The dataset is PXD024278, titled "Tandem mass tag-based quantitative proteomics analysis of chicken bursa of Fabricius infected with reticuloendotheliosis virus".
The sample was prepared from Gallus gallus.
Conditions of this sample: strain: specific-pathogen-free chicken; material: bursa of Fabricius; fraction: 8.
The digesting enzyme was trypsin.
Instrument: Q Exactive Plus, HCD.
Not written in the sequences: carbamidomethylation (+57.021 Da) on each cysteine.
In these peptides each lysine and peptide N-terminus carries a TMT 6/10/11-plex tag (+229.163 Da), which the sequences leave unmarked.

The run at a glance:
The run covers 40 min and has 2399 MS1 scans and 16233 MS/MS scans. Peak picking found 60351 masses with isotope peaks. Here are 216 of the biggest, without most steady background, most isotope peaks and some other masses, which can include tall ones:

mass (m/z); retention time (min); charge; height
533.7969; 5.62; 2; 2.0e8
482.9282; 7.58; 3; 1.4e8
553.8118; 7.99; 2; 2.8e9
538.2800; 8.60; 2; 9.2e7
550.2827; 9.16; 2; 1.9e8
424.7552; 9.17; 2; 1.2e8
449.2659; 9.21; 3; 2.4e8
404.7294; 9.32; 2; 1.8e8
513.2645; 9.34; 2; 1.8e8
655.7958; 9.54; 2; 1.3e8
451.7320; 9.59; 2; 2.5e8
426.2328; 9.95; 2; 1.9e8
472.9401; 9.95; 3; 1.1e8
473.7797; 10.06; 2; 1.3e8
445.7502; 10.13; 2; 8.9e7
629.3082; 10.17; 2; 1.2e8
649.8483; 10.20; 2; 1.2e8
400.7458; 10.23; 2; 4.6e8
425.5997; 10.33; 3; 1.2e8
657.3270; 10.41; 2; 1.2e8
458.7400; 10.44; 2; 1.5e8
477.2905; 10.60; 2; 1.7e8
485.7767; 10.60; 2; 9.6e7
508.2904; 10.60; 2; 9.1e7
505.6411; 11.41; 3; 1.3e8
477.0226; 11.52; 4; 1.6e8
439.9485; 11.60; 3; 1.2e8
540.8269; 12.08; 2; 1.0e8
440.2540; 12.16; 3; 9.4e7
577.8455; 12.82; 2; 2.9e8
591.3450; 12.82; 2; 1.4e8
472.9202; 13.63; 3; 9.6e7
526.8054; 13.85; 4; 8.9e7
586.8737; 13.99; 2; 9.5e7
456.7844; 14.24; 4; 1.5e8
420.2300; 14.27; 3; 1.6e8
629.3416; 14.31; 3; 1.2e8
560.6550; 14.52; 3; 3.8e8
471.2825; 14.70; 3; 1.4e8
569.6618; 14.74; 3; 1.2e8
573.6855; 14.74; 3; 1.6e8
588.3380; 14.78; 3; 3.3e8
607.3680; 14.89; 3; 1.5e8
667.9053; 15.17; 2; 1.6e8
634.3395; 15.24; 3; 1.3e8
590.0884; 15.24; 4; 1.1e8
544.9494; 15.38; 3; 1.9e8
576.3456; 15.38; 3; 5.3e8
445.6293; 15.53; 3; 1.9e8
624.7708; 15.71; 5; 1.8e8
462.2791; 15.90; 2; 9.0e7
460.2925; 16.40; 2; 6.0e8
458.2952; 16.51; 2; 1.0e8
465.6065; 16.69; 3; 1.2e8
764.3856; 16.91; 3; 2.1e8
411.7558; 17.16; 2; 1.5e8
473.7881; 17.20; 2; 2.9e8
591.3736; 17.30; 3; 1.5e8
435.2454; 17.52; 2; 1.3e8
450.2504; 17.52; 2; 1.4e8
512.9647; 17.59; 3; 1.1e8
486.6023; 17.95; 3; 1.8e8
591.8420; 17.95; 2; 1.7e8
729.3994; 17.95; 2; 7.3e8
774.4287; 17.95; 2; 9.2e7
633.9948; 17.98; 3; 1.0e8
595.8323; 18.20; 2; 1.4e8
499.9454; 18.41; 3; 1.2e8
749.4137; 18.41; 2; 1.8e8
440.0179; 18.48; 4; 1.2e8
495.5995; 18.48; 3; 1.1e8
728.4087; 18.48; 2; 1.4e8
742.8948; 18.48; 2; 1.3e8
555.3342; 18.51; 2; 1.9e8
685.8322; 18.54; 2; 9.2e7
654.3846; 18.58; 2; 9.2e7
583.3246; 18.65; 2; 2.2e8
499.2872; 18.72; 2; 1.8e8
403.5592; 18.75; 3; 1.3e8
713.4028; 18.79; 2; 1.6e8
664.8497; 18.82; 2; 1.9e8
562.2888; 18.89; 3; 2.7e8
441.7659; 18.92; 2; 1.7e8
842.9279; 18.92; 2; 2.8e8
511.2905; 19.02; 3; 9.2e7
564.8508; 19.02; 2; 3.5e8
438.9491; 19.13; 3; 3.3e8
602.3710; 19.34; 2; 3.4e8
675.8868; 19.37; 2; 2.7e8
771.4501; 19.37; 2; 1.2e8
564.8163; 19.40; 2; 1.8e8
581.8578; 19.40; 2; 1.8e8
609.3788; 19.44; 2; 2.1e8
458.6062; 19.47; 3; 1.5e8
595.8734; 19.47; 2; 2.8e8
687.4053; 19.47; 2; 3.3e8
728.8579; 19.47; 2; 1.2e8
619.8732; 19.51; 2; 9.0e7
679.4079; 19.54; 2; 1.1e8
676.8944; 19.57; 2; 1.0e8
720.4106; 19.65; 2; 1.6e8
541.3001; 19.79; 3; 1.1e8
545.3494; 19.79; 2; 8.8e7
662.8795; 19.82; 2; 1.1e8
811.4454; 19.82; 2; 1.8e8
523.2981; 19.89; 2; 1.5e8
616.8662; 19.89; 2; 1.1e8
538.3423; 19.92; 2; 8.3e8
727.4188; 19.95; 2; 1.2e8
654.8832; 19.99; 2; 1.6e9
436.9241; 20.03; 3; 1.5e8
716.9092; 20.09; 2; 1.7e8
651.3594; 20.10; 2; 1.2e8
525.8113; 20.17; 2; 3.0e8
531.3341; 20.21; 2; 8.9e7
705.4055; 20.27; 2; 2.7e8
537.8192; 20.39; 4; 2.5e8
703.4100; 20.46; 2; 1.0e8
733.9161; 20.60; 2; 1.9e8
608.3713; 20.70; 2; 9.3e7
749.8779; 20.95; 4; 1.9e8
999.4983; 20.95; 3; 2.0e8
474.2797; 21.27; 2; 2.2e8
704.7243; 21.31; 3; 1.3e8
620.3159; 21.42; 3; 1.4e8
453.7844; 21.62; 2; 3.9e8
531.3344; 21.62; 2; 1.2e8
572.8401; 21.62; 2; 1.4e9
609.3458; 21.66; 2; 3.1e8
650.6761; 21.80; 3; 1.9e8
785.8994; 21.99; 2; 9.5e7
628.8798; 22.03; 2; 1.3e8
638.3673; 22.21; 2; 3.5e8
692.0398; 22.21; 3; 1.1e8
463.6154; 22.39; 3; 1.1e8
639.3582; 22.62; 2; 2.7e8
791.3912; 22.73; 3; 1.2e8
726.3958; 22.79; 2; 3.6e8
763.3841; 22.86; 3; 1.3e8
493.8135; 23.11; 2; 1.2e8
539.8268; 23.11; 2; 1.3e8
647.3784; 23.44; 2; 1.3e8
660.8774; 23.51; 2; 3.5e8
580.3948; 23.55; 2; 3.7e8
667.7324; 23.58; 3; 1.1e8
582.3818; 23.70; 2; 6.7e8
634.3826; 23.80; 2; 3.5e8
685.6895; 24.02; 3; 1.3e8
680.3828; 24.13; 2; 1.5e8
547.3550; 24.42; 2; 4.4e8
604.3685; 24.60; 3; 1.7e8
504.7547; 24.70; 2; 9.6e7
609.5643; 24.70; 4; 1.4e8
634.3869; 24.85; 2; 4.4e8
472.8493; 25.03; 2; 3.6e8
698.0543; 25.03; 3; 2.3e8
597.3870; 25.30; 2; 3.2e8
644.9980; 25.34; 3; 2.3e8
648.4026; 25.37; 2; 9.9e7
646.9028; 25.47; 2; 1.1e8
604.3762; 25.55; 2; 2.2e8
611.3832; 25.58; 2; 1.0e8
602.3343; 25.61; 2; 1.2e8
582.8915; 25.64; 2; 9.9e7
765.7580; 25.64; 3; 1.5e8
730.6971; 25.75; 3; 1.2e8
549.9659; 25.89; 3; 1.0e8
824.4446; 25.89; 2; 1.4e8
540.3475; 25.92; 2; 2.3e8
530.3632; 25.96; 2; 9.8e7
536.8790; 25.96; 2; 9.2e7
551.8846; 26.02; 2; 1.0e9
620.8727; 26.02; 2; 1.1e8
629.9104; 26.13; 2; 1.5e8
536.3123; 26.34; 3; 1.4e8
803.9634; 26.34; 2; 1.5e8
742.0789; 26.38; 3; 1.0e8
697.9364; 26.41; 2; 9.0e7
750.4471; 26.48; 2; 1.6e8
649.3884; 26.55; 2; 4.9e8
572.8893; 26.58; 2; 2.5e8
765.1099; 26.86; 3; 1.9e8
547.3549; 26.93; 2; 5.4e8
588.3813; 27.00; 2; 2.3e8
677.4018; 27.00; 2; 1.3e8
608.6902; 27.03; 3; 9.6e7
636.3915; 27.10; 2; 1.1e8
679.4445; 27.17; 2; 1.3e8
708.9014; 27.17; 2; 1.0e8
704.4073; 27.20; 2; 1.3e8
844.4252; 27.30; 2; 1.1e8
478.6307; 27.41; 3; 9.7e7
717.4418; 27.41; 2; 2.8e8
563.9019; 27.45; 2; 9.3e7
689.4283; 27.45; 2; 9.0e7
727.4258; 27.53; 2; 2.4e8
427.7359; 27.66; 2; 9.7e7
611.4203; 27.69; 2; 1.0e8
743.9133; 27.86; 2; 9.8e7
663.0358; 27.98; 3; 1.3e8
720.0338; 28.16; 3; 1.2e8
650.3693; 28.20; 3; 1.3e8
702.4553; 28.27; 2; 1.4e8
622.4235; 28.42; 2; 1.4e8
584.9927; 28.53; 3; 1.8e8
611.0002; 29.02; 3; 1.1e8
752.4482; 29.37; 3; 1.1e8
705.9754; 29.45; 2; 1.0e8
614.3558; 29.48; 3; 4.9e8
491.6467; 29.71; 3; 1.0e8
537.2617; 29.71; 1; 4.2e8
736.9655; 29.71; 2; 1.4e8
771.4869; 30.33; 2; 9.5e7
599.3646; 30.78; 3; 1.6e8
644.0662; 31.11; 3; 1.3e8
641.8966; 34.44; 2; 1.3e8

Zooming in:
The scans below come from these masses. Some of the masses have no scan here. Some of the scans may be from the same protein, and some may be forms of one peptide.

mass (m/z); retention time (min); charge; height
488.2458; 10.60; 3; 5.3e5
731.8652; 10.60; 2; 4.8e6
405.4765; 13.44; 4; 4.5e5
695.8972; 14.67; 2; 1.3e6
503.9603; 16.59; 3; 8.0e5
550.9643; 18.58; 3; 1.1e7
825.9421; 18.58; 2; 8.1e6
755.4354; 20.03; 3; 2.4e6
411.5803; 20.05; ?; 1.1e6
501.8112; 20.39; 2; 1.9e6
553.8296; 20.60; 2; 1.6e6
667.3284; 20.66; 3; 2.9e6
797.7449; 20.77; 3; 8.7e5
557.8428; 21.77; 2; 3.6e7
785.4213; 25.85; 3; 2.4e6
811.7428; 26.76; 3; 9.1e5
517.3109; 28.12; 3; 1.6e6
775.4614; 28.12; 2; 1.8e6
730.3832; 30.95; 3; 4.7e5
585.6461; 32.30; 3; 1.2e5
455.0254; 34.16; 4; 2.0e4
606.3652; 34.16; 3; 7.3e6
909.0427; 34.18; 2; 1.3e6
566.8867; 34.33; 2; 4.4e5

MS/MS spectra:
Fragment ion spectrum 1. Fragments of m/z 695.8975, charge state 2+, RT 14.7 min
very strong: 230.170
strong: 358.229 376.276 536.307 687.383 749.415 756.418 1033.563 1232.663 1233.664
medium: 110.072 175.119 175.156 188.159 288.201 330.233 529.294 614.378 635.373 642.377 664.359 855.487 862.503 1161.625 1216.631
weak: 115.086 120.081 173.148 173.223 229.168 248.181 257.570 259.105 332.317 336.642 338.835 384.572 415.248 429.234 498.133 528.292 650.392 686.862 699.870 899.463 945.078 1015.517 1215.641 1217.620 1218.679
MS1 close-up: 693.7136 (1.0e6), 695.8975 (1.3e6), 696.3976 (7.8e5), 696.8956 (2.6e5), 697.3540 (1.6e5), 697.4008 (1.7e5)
Candidate sequences:
1. QGNINVCK 0.99
Interpreted peaks: 230.170 whole tag, 330.233 a1, 358.229 b1, 376.276 y1, 415.248 b2, 529.294 b3, 536.307 y2, 614.378 a4, 635.373 y3, 642.377 b4, 687.383 p-NH3²⁺, 749.415 y4, 756.418 b5, 855.487 b6, 862.503 y5, 1015.517 b7, 1033.563 y7

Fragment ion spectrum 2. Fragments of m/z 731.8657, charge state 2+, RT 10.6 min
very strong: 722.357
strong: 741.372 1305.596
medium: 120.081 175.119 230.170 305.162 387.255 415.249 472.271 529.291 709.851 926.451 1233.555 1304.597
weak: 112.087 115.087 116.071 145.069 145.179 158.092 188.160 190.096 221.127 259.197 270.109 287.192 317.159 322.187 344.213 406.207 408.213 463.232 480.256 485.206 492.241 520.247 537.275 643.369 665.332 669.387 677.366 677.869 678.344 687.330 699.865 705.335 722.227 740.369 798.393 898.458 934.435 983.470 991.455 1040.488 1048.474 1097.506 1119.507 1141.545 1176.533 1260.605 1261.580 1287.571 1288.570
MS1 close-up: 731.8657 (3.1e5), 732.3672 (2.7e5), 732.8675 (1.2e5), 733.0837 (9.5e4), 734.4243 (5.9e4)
Candidate sequences:
1. GGAGGPDGQGGTFR 0.99
Interpreted peaks: 112.087 imm(R-NH3), 120.081 imm(F), 158.092 y1-NH3, 175.119 y1, 230.170 whole tag, 259.197 a1, 270.109 int. GPD, 287.192 b1, 305.162 y2-NH3, 322.187 y2, 344.213 b2, 387.255 a3, 406.207 y3-NH3, 415.249 b3, 463.232 y4-NH3, 472.271 b4, 480.256 y4, 520.247 y5-NH3, 529.291 b5, 537.275 y5, 665.332 y6, 705.335 y7-NH3, 722.357 y7, 741.372 b7, 798.393 b8, 898.458 a9, 926.451 b9, 934.435 y9, 983.470 b10, 991.455 y10, 1040.488 b11, 1048.474 y11, 1119.507 y12, 1141.545 b12, 1176.533 y13

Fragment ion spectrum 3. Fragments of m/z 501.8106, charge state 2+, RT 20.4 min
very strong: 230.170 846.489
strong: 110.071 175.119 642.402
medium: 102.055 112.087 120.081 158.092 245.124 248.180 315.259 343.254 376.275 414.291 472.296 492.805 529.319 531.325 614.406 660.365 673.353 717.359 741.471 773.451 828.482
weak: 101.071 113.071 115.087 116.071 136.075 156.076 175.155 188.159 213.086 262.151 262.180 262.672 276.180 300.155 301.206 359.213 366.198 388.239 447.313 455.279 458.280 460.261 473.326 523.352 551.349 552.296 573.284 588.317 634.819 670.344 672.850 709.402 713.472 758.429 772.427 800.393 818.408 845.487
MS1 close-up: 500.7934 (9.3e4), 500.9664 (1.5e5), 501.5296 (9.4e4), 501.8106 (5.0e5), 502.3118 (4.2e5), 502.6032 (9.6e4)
Candidate sequences:
1. LEGLVSR 0.98
Interpreted peaks: 102.055 imm(E), 112.087 imm(R-NH3), 158.092 y1-NH3, 175.119 y1, 230.170 whole tag, 245.124 y2-NH3, 262.151 y2, 300.155 int. EGL, 315.259 a1, 343.254 b1, 472.296 b2, 492.805 p-H2O²⁺, 529.319 b3, 531.325 y5, 614.406 a4, 642.402 b4, 660.365 y6, 713.472 a5, 741.471 b5

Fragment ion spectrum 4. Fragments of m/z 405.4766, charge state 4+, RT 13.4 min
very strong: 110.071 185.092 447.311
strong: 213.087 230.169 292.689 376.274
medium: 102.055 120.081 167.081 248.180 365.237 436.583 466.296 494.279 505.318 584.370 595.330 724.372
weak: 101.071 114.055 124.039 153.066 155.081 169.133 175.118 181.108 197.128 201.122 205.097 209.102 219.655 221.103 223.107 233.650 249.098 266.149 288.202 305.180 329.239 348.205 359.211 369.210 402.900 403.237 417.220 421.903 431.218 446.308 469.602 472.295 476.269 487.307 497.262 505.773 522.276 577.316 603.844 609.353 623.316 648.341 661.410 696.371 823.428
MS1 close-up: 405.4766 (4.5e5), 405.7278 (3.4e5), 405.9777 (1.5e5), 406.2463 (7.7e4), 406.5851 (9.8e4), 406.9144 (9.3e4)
Candidate sequences: unidentified

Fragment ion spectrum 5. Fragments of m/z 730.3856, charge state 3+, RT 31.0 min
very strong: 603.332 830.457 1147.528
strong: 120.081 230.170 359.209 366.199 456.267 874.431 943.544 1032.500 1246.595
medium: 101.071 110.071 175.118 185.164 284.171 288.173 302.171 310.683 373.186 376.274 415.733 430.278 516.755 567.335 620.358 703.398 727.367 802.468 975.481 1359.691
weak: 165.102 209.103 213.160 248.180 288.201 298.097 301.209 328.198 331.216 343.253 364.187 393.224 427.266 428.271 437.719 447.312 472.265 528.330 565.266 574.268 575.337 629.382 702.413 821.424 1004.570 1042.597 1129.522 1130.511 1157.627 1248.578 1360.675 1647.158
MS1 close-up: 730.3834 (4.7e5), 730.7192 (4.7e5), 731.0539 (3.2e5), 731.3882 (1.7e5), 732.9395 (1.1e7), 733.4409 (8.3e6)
Candidate sequences:
1. EPFQVLVDGTFCHAALR 0.99
Interpreted peaks: 101.071 imm(Q), 110.071 imm(H), 120.081 imm(F), 175.118 y1, 185.164 int. VL-CO, 209.103 int. HA, 213.160 int. VL, 230.170 whole tag, 284.171 y5²⁺, 288.201 y2, 298.097 int. CH, 331.216 a1, 359.209 b1, 364.187 y6²⁺, 373.186 int. PFQ, 393.224 int. HAAL, 428.271 a2, 430.278 y4, 437.719 y7²⁺, 456.267 b2, 516.755 y9²⁺, 565.266 y10-H2O²⁺, 567.335 y5, 574.268 y10²⁺, 575.337 a3, 603.332 b3, 727.367 y6, 802.468 a5, 830.457 b5, 874.431 y7, 943.544 b6, 975.481 y8, 1032.500 y9, 1129.522 y10-H2O, 1130.511 y10-NH3, 1147.528 y10, 1157.627 b8, 1246.595 y11, 1359.691 y12

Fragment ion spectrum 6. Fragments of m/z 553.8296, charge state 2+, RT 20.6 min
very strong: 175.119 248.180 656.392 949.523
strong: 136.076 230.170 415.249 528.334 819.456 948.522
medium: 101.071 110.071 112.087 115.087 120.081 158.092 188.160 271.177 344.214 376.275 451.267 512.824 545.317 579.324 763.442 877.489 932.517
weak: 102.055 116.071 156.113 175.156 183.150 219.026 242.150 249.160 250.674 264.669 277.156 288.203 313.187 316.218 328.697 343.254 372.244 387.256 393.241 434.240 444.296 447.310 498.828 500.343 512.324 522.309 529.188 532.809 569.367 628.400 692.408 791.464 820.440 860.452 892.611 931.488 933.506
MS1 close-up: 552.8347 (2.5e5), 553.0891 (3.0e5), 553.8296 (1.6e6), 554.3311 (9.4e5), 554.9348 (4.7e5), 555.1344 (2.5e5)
Candidate sequences:
1. NALQYLR 0.99
Interpreted peaks: 101.071 imm(Q), 112.087 imm(R-NH3), 136.076 imm(Y), 158.092 y1-NH3, 175.119 y1, 230.170 whole tag, 242.150 int. LQ, 249.160 int. YL-CO, 271.177 y2-NH3, 277.156 int. YL, 288.203 y2, 313.187 int. ALQ, 316.218 a1, 344.214 b1, 387.256 a2, 415.249 b2, 434.240 y3-NH3, 451.267 y3, 500.343 a3, 528.334 b3, 545.317 p-NH3²⁺, 579.324 y4, 628.400 a4, 656.392 b4, 692.408 y5, 763.442 y6, 791.464 a5, 819.456 b5

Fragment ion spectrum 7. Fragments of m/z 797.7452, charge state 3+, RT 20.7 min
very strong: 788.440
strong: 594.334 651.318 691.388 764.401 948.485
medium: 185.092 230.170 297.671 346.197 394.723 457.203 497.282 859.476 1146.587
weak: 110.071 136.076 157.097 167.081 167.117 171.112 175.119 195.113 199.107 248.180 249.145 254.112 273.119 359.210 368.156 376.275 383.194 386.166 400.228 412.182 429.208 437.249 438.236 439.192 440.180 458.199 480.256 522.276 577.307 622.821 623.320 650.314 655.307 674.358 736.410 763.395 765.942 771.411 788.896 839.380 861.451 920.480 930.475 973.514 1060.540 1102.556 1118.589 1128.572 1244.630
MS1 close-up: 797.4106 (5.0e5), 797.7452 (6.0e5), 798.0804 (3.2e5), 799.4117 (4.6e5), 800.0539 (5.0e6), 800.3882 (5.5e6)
Candidate sequences:
1. EYELPSPTPSSNAPPPPPQR selected as M+1 0.99
Interpreted peaks: 136.076 imm(Y), 157.097 int. PS-CO, 167.081 int. PS-H2O, 167.117 int. PP-CO, 171.112 int. PT-CO, 175.119 y1, 185.092 int. PS, 195.113 int. PP, 199.107 int. PT, 230.170 whole tag, 249.145 y4²⁺, 273.119 int. SNA, 297.671 y5²⁺, 346.197 y6²⁺, 359.210 b1, 383.194 int. PSPT, 386.166 int. PSSN, 394.723 y7²⁺, 400.228 y3, 457.203 int. PSSNA, 480.256 y4-NH3, 497.282 y4, 522.276 b2, 577.307 y5-NH3, 594.334 y5, 622.821 y12²⁺, 623.320 a3, 651.318 b3, 674.358 y6-NH3, 691.388 y6, 736.410 a4, 764.401 b4, 771.411 y7-NH3, 788.440 y7, 859.476 y8, 861.451 b5, 930.475 b6-H2O, 948.485 b6, 973.514 y9, 1118.589 a8, 1128.572 b8-H2O, 1146.587 b8, 1244.630 y12

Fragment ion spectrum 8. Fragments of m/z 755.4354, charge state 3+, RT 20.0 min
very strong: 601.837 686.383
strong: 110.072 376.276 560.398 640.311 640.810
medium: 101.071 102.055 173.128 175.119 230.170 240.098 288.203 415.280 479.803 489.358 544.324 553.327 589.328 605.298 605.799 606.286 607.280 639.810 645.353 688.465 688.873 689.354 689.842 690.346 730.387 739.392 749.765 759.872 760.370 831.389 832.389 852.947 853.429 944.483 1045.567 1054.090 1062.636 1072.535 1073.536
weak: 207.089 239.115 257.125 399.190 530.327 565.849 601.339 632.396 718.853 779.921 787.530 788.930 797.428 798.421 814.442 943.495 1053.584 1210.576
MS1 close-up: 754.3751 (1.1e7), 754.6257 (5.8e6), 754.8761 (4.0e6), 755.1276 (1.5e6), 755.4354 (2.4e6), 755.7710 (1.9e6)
Candidate sequences:
1. KLEEEN(deam)SSTVQALK 0.99
Interpreted peaks: 101.071 imm(Q), 102.055 imm(E), 230.170 whole tag, 376.276 y1, 415.280 b3²⁺, 479.803 b4²⁺, 489.358 y2, 544.324 b5²⁺, 560.398 y3, 589.328 y9²⁺, 601.837 b6²⁺, 645.353 b7²⁺, 688.465 y4, 688.873 b8²⁺, 730.387 b9-H2O²⁺, 739.392 b9²⁺, 749.765 p-NH3³⁺, 779.921 b10-H2O²⁺, 787.530 y5, 788.930 b10²⁺, 852.947 b11²⁺, 1062.636 y8

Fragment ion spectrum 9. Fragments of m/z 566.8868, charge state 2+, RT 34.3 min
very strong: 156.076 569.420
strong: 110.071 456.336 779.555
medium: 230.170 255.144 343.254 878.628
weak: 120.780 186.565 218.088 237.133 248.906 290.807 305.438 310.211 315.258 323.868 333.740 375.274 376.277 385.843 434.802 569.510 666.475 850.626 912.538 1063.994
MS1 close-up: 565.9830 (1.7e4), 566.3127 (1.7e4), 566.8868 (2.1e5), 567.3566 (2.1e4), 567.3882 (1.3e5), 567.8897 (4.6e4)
Candidate sequences:
1. LIIPLVVH 0.99
Interpreted peaks: 110.071 imm(H), 156.076 y1, 230.170 whole tag, 237.133 y2-H2O, 255.144 y2, 310.211 int. PLV, 315.258 a1, 343.254 b1, 456.336 b2, 569.420 b3, 666.475 b4, 779.555 b5, 850.626 a6, 878.628 b6

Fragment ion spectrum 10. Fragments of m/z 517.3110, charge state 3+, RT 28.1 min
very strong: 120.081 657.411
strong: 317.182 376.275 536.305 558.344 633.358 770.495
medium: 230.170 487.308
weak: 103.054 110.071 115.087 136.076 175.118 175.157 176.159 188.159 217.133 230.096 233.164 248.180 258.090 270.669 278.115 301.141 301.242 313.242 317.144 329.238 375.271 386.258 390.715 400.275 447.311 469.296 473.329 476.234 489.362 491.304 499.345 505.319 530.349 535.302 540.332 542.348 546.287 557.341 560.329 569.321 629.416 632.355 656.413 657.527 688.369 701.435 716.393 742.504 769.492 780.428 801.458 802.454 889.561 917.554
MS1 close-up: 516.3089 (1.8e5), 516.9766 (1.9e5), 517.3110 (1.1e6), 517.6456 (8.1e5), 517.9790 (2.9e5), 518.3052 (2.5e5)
Candidate sequences:
1. VASAVLFPCK 0.99
Interpreted peaks: 120.081 imm(F), 230.096 int. PC-CO, 230.170 whole tag, 258.090 int. PC, 301.242 a1, 317.182 y3²⁺, 329.238 b1, 376.275 y1, 390.715 y4²⁺, 400.275 b2, 469.296 b3-H2O, 487.308 b3, 530.349 a4, 536.305 y2, 540.332 b4-H2O, 558.344 b4, 629.416 a5, 633.358 y3, 657.411 b5, 742.504 a6, 770.495 b6, 780.428 y4

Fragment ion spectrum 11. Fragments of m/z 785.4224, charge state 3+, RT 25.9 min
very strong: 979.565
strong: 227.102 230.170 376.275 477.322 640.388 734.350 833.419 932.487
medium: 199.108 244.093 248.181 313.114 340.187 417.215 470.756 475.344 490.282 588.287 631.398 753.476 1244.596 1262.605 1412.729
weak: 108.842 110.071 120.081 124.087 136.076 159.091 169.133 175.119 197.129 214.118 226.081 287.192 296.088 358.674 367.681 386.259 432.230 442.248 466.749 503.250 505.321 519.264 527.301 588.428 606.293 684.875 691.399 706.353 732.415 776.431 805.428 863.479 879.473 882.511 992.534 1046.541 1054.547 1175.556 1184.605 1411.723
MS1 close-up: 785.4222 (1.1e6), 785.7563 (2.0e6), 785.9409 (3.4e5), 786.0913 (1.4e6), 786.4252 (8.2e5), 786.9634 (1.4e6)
Candidate sequences:
1. SDSSQVVNESIPEIYTK 0.99
Interpreted peaks: 136.076 imm(Y), 199.108 int. PE-CO, 214.118 int. VN, 226.081 int. NE-H2O, 227.102 int. PE, 230.170 whole tag, 244.093 int. NE, 340.187 int. IPE, 376.275 y1, 432.230 b2, 477.322 y2, 490.282 y6²⁺, 503.250 int. PEIY, 519.264 b3, 588.287 b4-H2O, 606.293 b4, 640.388 y3, 706.353 a5, 734.350 b5, 753.476 y4, 805.428 a6, 833.419 b6, 882.511 y5, 932.487 b7, 979.565 y6, 1244.596 b10-H2O, 1262.605 b10

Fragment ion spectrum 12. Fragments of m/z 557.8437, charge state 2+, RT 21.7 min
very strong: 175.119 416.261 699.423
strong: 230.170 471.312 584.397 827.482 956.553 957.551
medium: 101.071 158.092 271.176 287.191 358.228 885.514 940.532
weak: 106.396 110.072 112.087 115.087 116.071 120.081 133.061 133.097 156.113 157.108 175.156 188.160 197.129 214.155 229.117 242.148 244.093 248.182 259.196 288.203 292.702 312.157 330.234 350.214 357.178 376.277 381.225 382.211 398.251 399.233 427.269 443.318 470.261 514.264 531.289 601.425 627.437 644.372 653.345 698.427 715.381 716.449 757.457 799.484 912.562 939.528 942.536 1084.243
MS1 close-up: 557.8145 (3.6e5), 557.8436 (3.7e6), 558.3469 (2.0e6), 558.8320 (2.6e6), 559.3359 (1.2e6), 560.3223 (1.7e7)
Candidate sequences:
1. GALLDQIR 0.99
Interpreted peaks: 101.071 imm(Q), 112.087 imm(R-NH3), 157.108 y1-H2O, 158.092 y1-NH3, 175.119 y1, 214.155 int. QI-CO, 229.117 int. LD, 230.170 whole tag, 242.148 int. QI, 244.093 int. DQ, 259.196 a1, 271.176 y2-NH3, 287.191 b1, 288.203 y2, 330.234 a2, 357.178 int. LDQ, 358.228 b2, 398.251 y3-H2O, 399.233 y3-NH3, 416.261 y3, 443.318 a3, 470.261 int. LLDQ, 471.312 b3, 514.264 y4-NH3, 531.289 y4, 584.397 b4, 644.372 y5, 699.423 b5, 757.457 y6, 799.484 a6, 827.482 b6

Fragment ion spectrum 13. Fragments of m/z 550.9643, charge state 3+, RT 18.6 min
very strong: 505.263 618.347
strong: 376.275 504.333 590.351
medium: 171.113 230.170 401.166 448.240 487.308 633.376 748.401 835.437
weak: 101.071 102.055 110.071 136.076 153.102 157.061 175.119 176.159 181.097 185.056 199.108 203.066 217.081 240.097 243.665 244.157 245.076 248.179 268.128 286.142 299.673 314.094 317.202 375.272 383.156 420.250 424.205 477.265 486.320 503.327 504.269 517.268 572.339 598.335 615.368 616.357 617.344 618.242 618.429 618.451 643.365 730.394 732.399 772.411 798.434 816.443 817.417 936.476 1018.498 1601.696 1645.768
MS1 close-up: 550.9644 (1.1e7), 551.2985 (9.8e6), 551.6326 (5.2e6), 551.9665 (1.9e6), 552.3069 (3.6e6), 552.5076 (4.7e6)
Candidate sequences:
1. SMGLPTSDEQK 0.99
Interpreted peaks: 101.071 imm(Q), 102.055 imm(E), 171.113 int. GL, 181.097 int. PT-H2O, 185.056 int. SD-H2O, 199.108 int. PT, 203.066 int. SD, 217.081 int. DE-CO, 230.170 whole tag, 244.157 y2-NH3²⁺, 245.076 int. DE, 317.202 b1, 376.275 y1, 401.166 int. PTSD, 420.250 a2, 448.240 b2, 477.265 a3, 486.320 y2-H2O, 487.308 y2-NH3, 504.333 y2, 505.263 b3, 517.268 y7²⁺, 590.351 a4, 615.368 y3-H2O, 616.357 y3-NH3, 618.347 b4, 633.376 y3, 730.394 y4-H2O, 748.401 y4, 798.434 b6-H2O, 816.443 b6, 817.417 y5-H2O, 835.437 y5, 936.476 y6, 1018.498 b8

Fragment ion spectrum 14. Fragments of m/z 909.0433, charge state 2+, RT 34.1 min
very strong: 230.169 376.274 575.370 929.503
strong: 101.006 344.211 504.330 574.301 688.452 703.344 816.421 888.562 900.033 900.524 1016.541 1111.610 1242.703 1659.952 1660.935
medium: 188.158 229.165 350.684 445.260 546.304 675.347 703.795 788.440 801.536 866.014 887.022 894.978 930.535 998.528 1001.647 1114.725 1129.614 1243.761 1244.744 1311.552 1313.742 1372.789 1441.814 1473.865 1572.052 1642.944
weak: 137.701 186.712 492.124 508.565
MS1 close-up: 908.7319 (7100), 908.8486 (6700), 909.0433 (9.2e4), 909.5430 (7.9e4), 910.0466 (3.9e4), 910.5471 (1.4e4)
Candidate sequences:
1. NTEELLSLLAQK 0.99
Interpreted peaks: 230.169 whole tag, 344.211 b1, 376.274 y1, 445.260 b2, 504.330 y2, 546.304 a3, 574.301 b3, 575.370 y3, 675.347 a4, 688.452 y4, 703.344 b4, 801.536 y5, 816.421 b5, 888.562 y6, 900.033 p-H2O²⁺, 900.524 p-NH3²⁺, 929.503 b6, 998.528 b7-H2O, 1001.647 y7, 1016.541 b7, 1111.610 b8-H2O, 1114.725 y8, 1129.614 b8, 1242.703 b9, 1243.761 y9, 1313.742 b10, 1441.814 b11, 1473.865 y11

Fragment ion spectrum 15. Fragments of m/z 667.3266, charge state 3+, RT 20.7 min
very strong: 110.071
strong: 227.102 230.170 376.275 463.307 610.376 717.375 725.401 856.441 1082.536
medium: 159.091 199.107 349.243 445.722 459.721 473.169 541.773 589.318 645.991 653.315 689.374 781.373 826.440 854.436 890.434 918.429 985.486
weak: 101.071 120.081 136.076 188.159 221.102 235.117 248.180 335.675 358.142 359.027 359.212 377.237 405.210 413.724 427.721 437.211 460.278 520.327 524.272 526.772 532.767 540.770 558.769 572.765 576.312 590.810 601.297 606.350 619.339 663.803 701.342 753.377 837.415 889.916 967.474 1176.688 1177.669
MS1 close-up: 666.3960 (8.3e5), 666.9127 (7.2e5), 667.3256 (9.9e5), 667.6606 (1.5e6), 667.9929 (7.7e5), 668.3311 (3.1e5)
Candidate sequences:
1. FM(ox)EQHPEMDFSK 0.99
Interpreted peaks: 101.071 imm(Q), 110.071 imm(H), 120.081 imm(F), 199.107 int. PE-CO, 227.102 int. PE, 230.170 whole tag, 235.117 int. HP, 349.243 a1, 358.142 int. PEM, 376.275 y1, 377.237 b1, 459.721 b5²⁺, 460.278 b2-CH4SO, 463.307 y2, 473.169 int. PEMD, 524.272 b2, 532.767 y7-H2O²⁺, 541.773 y7²⁺, 572.765 b7²⁺, 589.318 b3-CH4SO, 601.297 y8-H2O²⁺, 610.376 y3, 645.991 p-CH4SO³⁺, 653.315 b3, 717.375 b4-CH4SO, 725.401 y4, 753.377 a4, 781.373 b4, 854.436 b5-CH4SO, 856.441 y5, 890.434 a5, 918.429 b5, 967.474 y6-H2O, 985.486 y6, 1082.536 y7

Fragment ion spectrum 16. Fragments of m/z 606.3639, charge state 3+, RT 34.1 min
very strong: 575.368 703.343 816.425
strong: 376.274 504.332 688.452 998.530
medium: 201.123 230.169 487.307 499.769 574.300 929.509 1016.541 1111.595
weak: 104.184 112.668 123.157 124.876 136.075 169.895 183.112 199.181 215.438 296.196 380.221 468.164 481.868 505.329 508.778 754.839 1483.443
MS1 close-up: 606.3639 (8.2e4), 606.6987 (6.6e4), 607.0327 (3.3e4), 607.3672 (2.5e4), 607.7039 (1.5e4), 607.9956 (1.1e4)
Same neutral mass as scan 14, at another charge and at about the same time. Recurring here: that scan's b4, b5, b6, b7, y1, y2, y3 and y4.
Candidate sequences:
1. NTEELLSLLAQK 0.99
Interpreted peaks: 183.112 int. LS-H2O, 201.123 int. LS, 230.169 whole tag, 376.274 y1, 487.307 y2-NH3, 504.332 y2, 574.300 b3, 575.368 y3, 688.452 y4, 703.343 b4, 816.425 b5, 929.509 b6, 998.530 b7-H2O, 1016.541 b7

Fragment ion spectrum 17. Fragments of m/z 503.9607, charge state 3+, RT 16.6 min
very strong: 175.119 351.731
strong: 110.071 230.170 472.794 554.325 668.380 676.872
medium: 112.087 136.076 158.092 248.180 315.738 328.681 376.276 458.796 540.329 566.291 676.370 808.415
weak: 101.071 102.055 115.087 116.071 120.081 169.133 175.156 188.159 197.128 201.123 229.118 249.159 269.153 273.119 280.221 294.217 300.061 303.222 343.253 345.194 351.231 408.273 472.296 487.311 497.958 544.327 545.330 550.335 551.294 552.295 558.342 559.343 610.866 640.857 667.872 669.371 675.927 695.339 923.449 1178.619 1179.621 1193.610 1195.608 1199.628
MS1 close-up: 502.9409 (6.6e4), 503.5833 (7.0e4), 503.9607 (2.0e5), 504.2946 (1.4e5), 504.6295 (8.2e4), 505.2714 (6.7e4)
Candidate sequences:
1. KDIEYIDR 0.99
Interpreted peaks: 102.055 imm(E), 112.087 imm(R-NH3), 136.076 imm(Y), 158.092 y1-NH3, 175.119 y1, 201.123 int. DI-CO, 229.118 int. DI, 230.170 whole tag, 273.119 y2-NH3, 294.217 b1²⁺, 351.731 b2²⁺, 408.273 b3²⁺, 472.794 b4²⁺, 497.958 p-H2O³⁺, 554.325 b5²⁺, 566.291 y4, 610.866 b6²⁺, 668.380 b7²⁺, 695.339 y5, 808.415 y6, 923.449 y7

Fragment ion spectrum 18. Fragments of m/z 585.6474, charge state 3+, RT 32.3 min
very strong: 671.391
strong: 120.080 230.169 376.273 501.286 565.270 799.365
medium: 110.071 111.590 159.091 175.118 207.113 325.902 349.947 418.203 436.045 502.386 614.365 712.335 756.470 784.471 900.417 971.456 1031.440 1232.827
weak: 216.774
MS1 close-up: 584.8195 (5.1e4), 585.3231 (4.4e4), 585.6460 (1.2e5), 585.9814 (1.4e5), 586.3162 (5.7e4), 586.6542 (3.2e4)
Candidate sequences:
1. VGN(deam)LGLATSFFNER 0.95
Interpreted peaks: 120.080 imm(F), 175.118 y1, 230.169 whole tag, 418.203 y3, 501.286 b3, 565.270 y4, 614.365 b4, 671.391 b5, 712.335 y5, 784.471 b6, 799.365 y6, 900.417 y7, 971.456 y8

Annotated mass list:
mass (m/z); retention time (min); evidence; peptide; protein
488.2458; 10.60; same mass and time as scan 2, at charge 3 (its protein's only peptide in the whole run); GGAGGPDGQGGTFR; DNAJB4 (rests on one peptide)
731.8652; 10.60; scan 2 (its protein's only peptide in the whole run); GGAGGPDGQGGTFR; DNAJB4 (rests on one peptide)
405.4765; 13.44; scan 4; unassigned; -
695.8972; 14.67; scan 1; QGNINVCK; RIF1
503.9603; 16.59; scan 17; KDIEYIDR; AFDN
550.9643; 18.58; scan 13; SMGLPTSDEQK; NUDC
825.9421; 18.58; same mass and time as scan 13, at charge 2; SMGLPTSDEQK; NUDC
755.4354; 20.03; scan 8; KLEEEN(deam)SSTVQALK; GNL3
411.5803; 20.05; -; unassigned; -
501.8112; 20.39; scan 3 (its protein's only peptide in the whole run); LEGLVSR; CENPT (rests on one peptide)
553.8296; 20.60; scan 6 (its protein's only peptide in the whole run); NALQYLR; TARBP2 (rests on one peptide)
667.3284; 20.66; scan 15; FM(ox)EQHPEMDFSK; NUDC
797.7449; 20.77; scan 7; EYELPSPTPSSNAPPPPPQR selected as M+1; AFDN
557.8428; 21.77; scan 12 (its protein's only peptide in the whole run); GALLDQIR; Actin nucleation-promoting factor WASL (A0A8V0Y4F9) (rests on one peptide)
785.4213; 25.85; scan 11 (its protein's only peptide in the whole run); SDSSQVVNESIPEIYTK; BLOC1S4 (rests on one peptide)
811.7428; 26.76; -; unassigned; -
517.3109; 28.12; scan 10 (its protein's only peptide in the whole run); VASAVLFPCK; SIAH2 (rests on one peptide)
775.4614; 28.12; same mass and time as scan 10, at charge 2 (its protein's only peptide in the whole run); VASAVLFPCK; SIAH2 (rests on one peptide)
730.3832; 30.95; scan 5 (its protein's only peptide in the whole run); EPFQVLVDGTFCHAALR; UTP23 (rests on one peptide)
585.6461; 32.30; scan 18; VGN(deam)LGLATSFFNER; DDX3X
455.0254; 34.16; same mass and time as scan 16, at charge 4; NTEELLSLLAQK; GNL3
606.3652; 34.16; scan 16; NTEELLSLLAQK; GNL3
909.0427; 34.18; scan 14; NTEELLSLLAQK; GNL3
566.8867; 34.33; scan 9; LIIPLVVH; RIF1

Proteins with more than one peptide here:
- Scans 1 and 9: 2 peptides of Telomere-associated protein RIF1 (RIF1, E1C2U2). These scans cover residues 190-197 and 1276-1283 of its 2326 residues.
- Scans 7 and 17: 2 peptides of Afadin (AFDN, A0A8V0XL29). These scans cover residues 1285-1292 and 1686-1705 of its 1891 residues.
- Scans 8, 14 and 16: 2 peptides of Guanine nucleotide-binding protein-like 3 (GNL3, F1NLK0). These scans cover residues 364-375 and 435-448 of its 568 residues.
- Scans 13 and 15: 2 peptides of Nuclear migration protein nudC (NUDC, Q5ZIN1). These scans cover residues 308-318 and 326-337 of its 341 residues.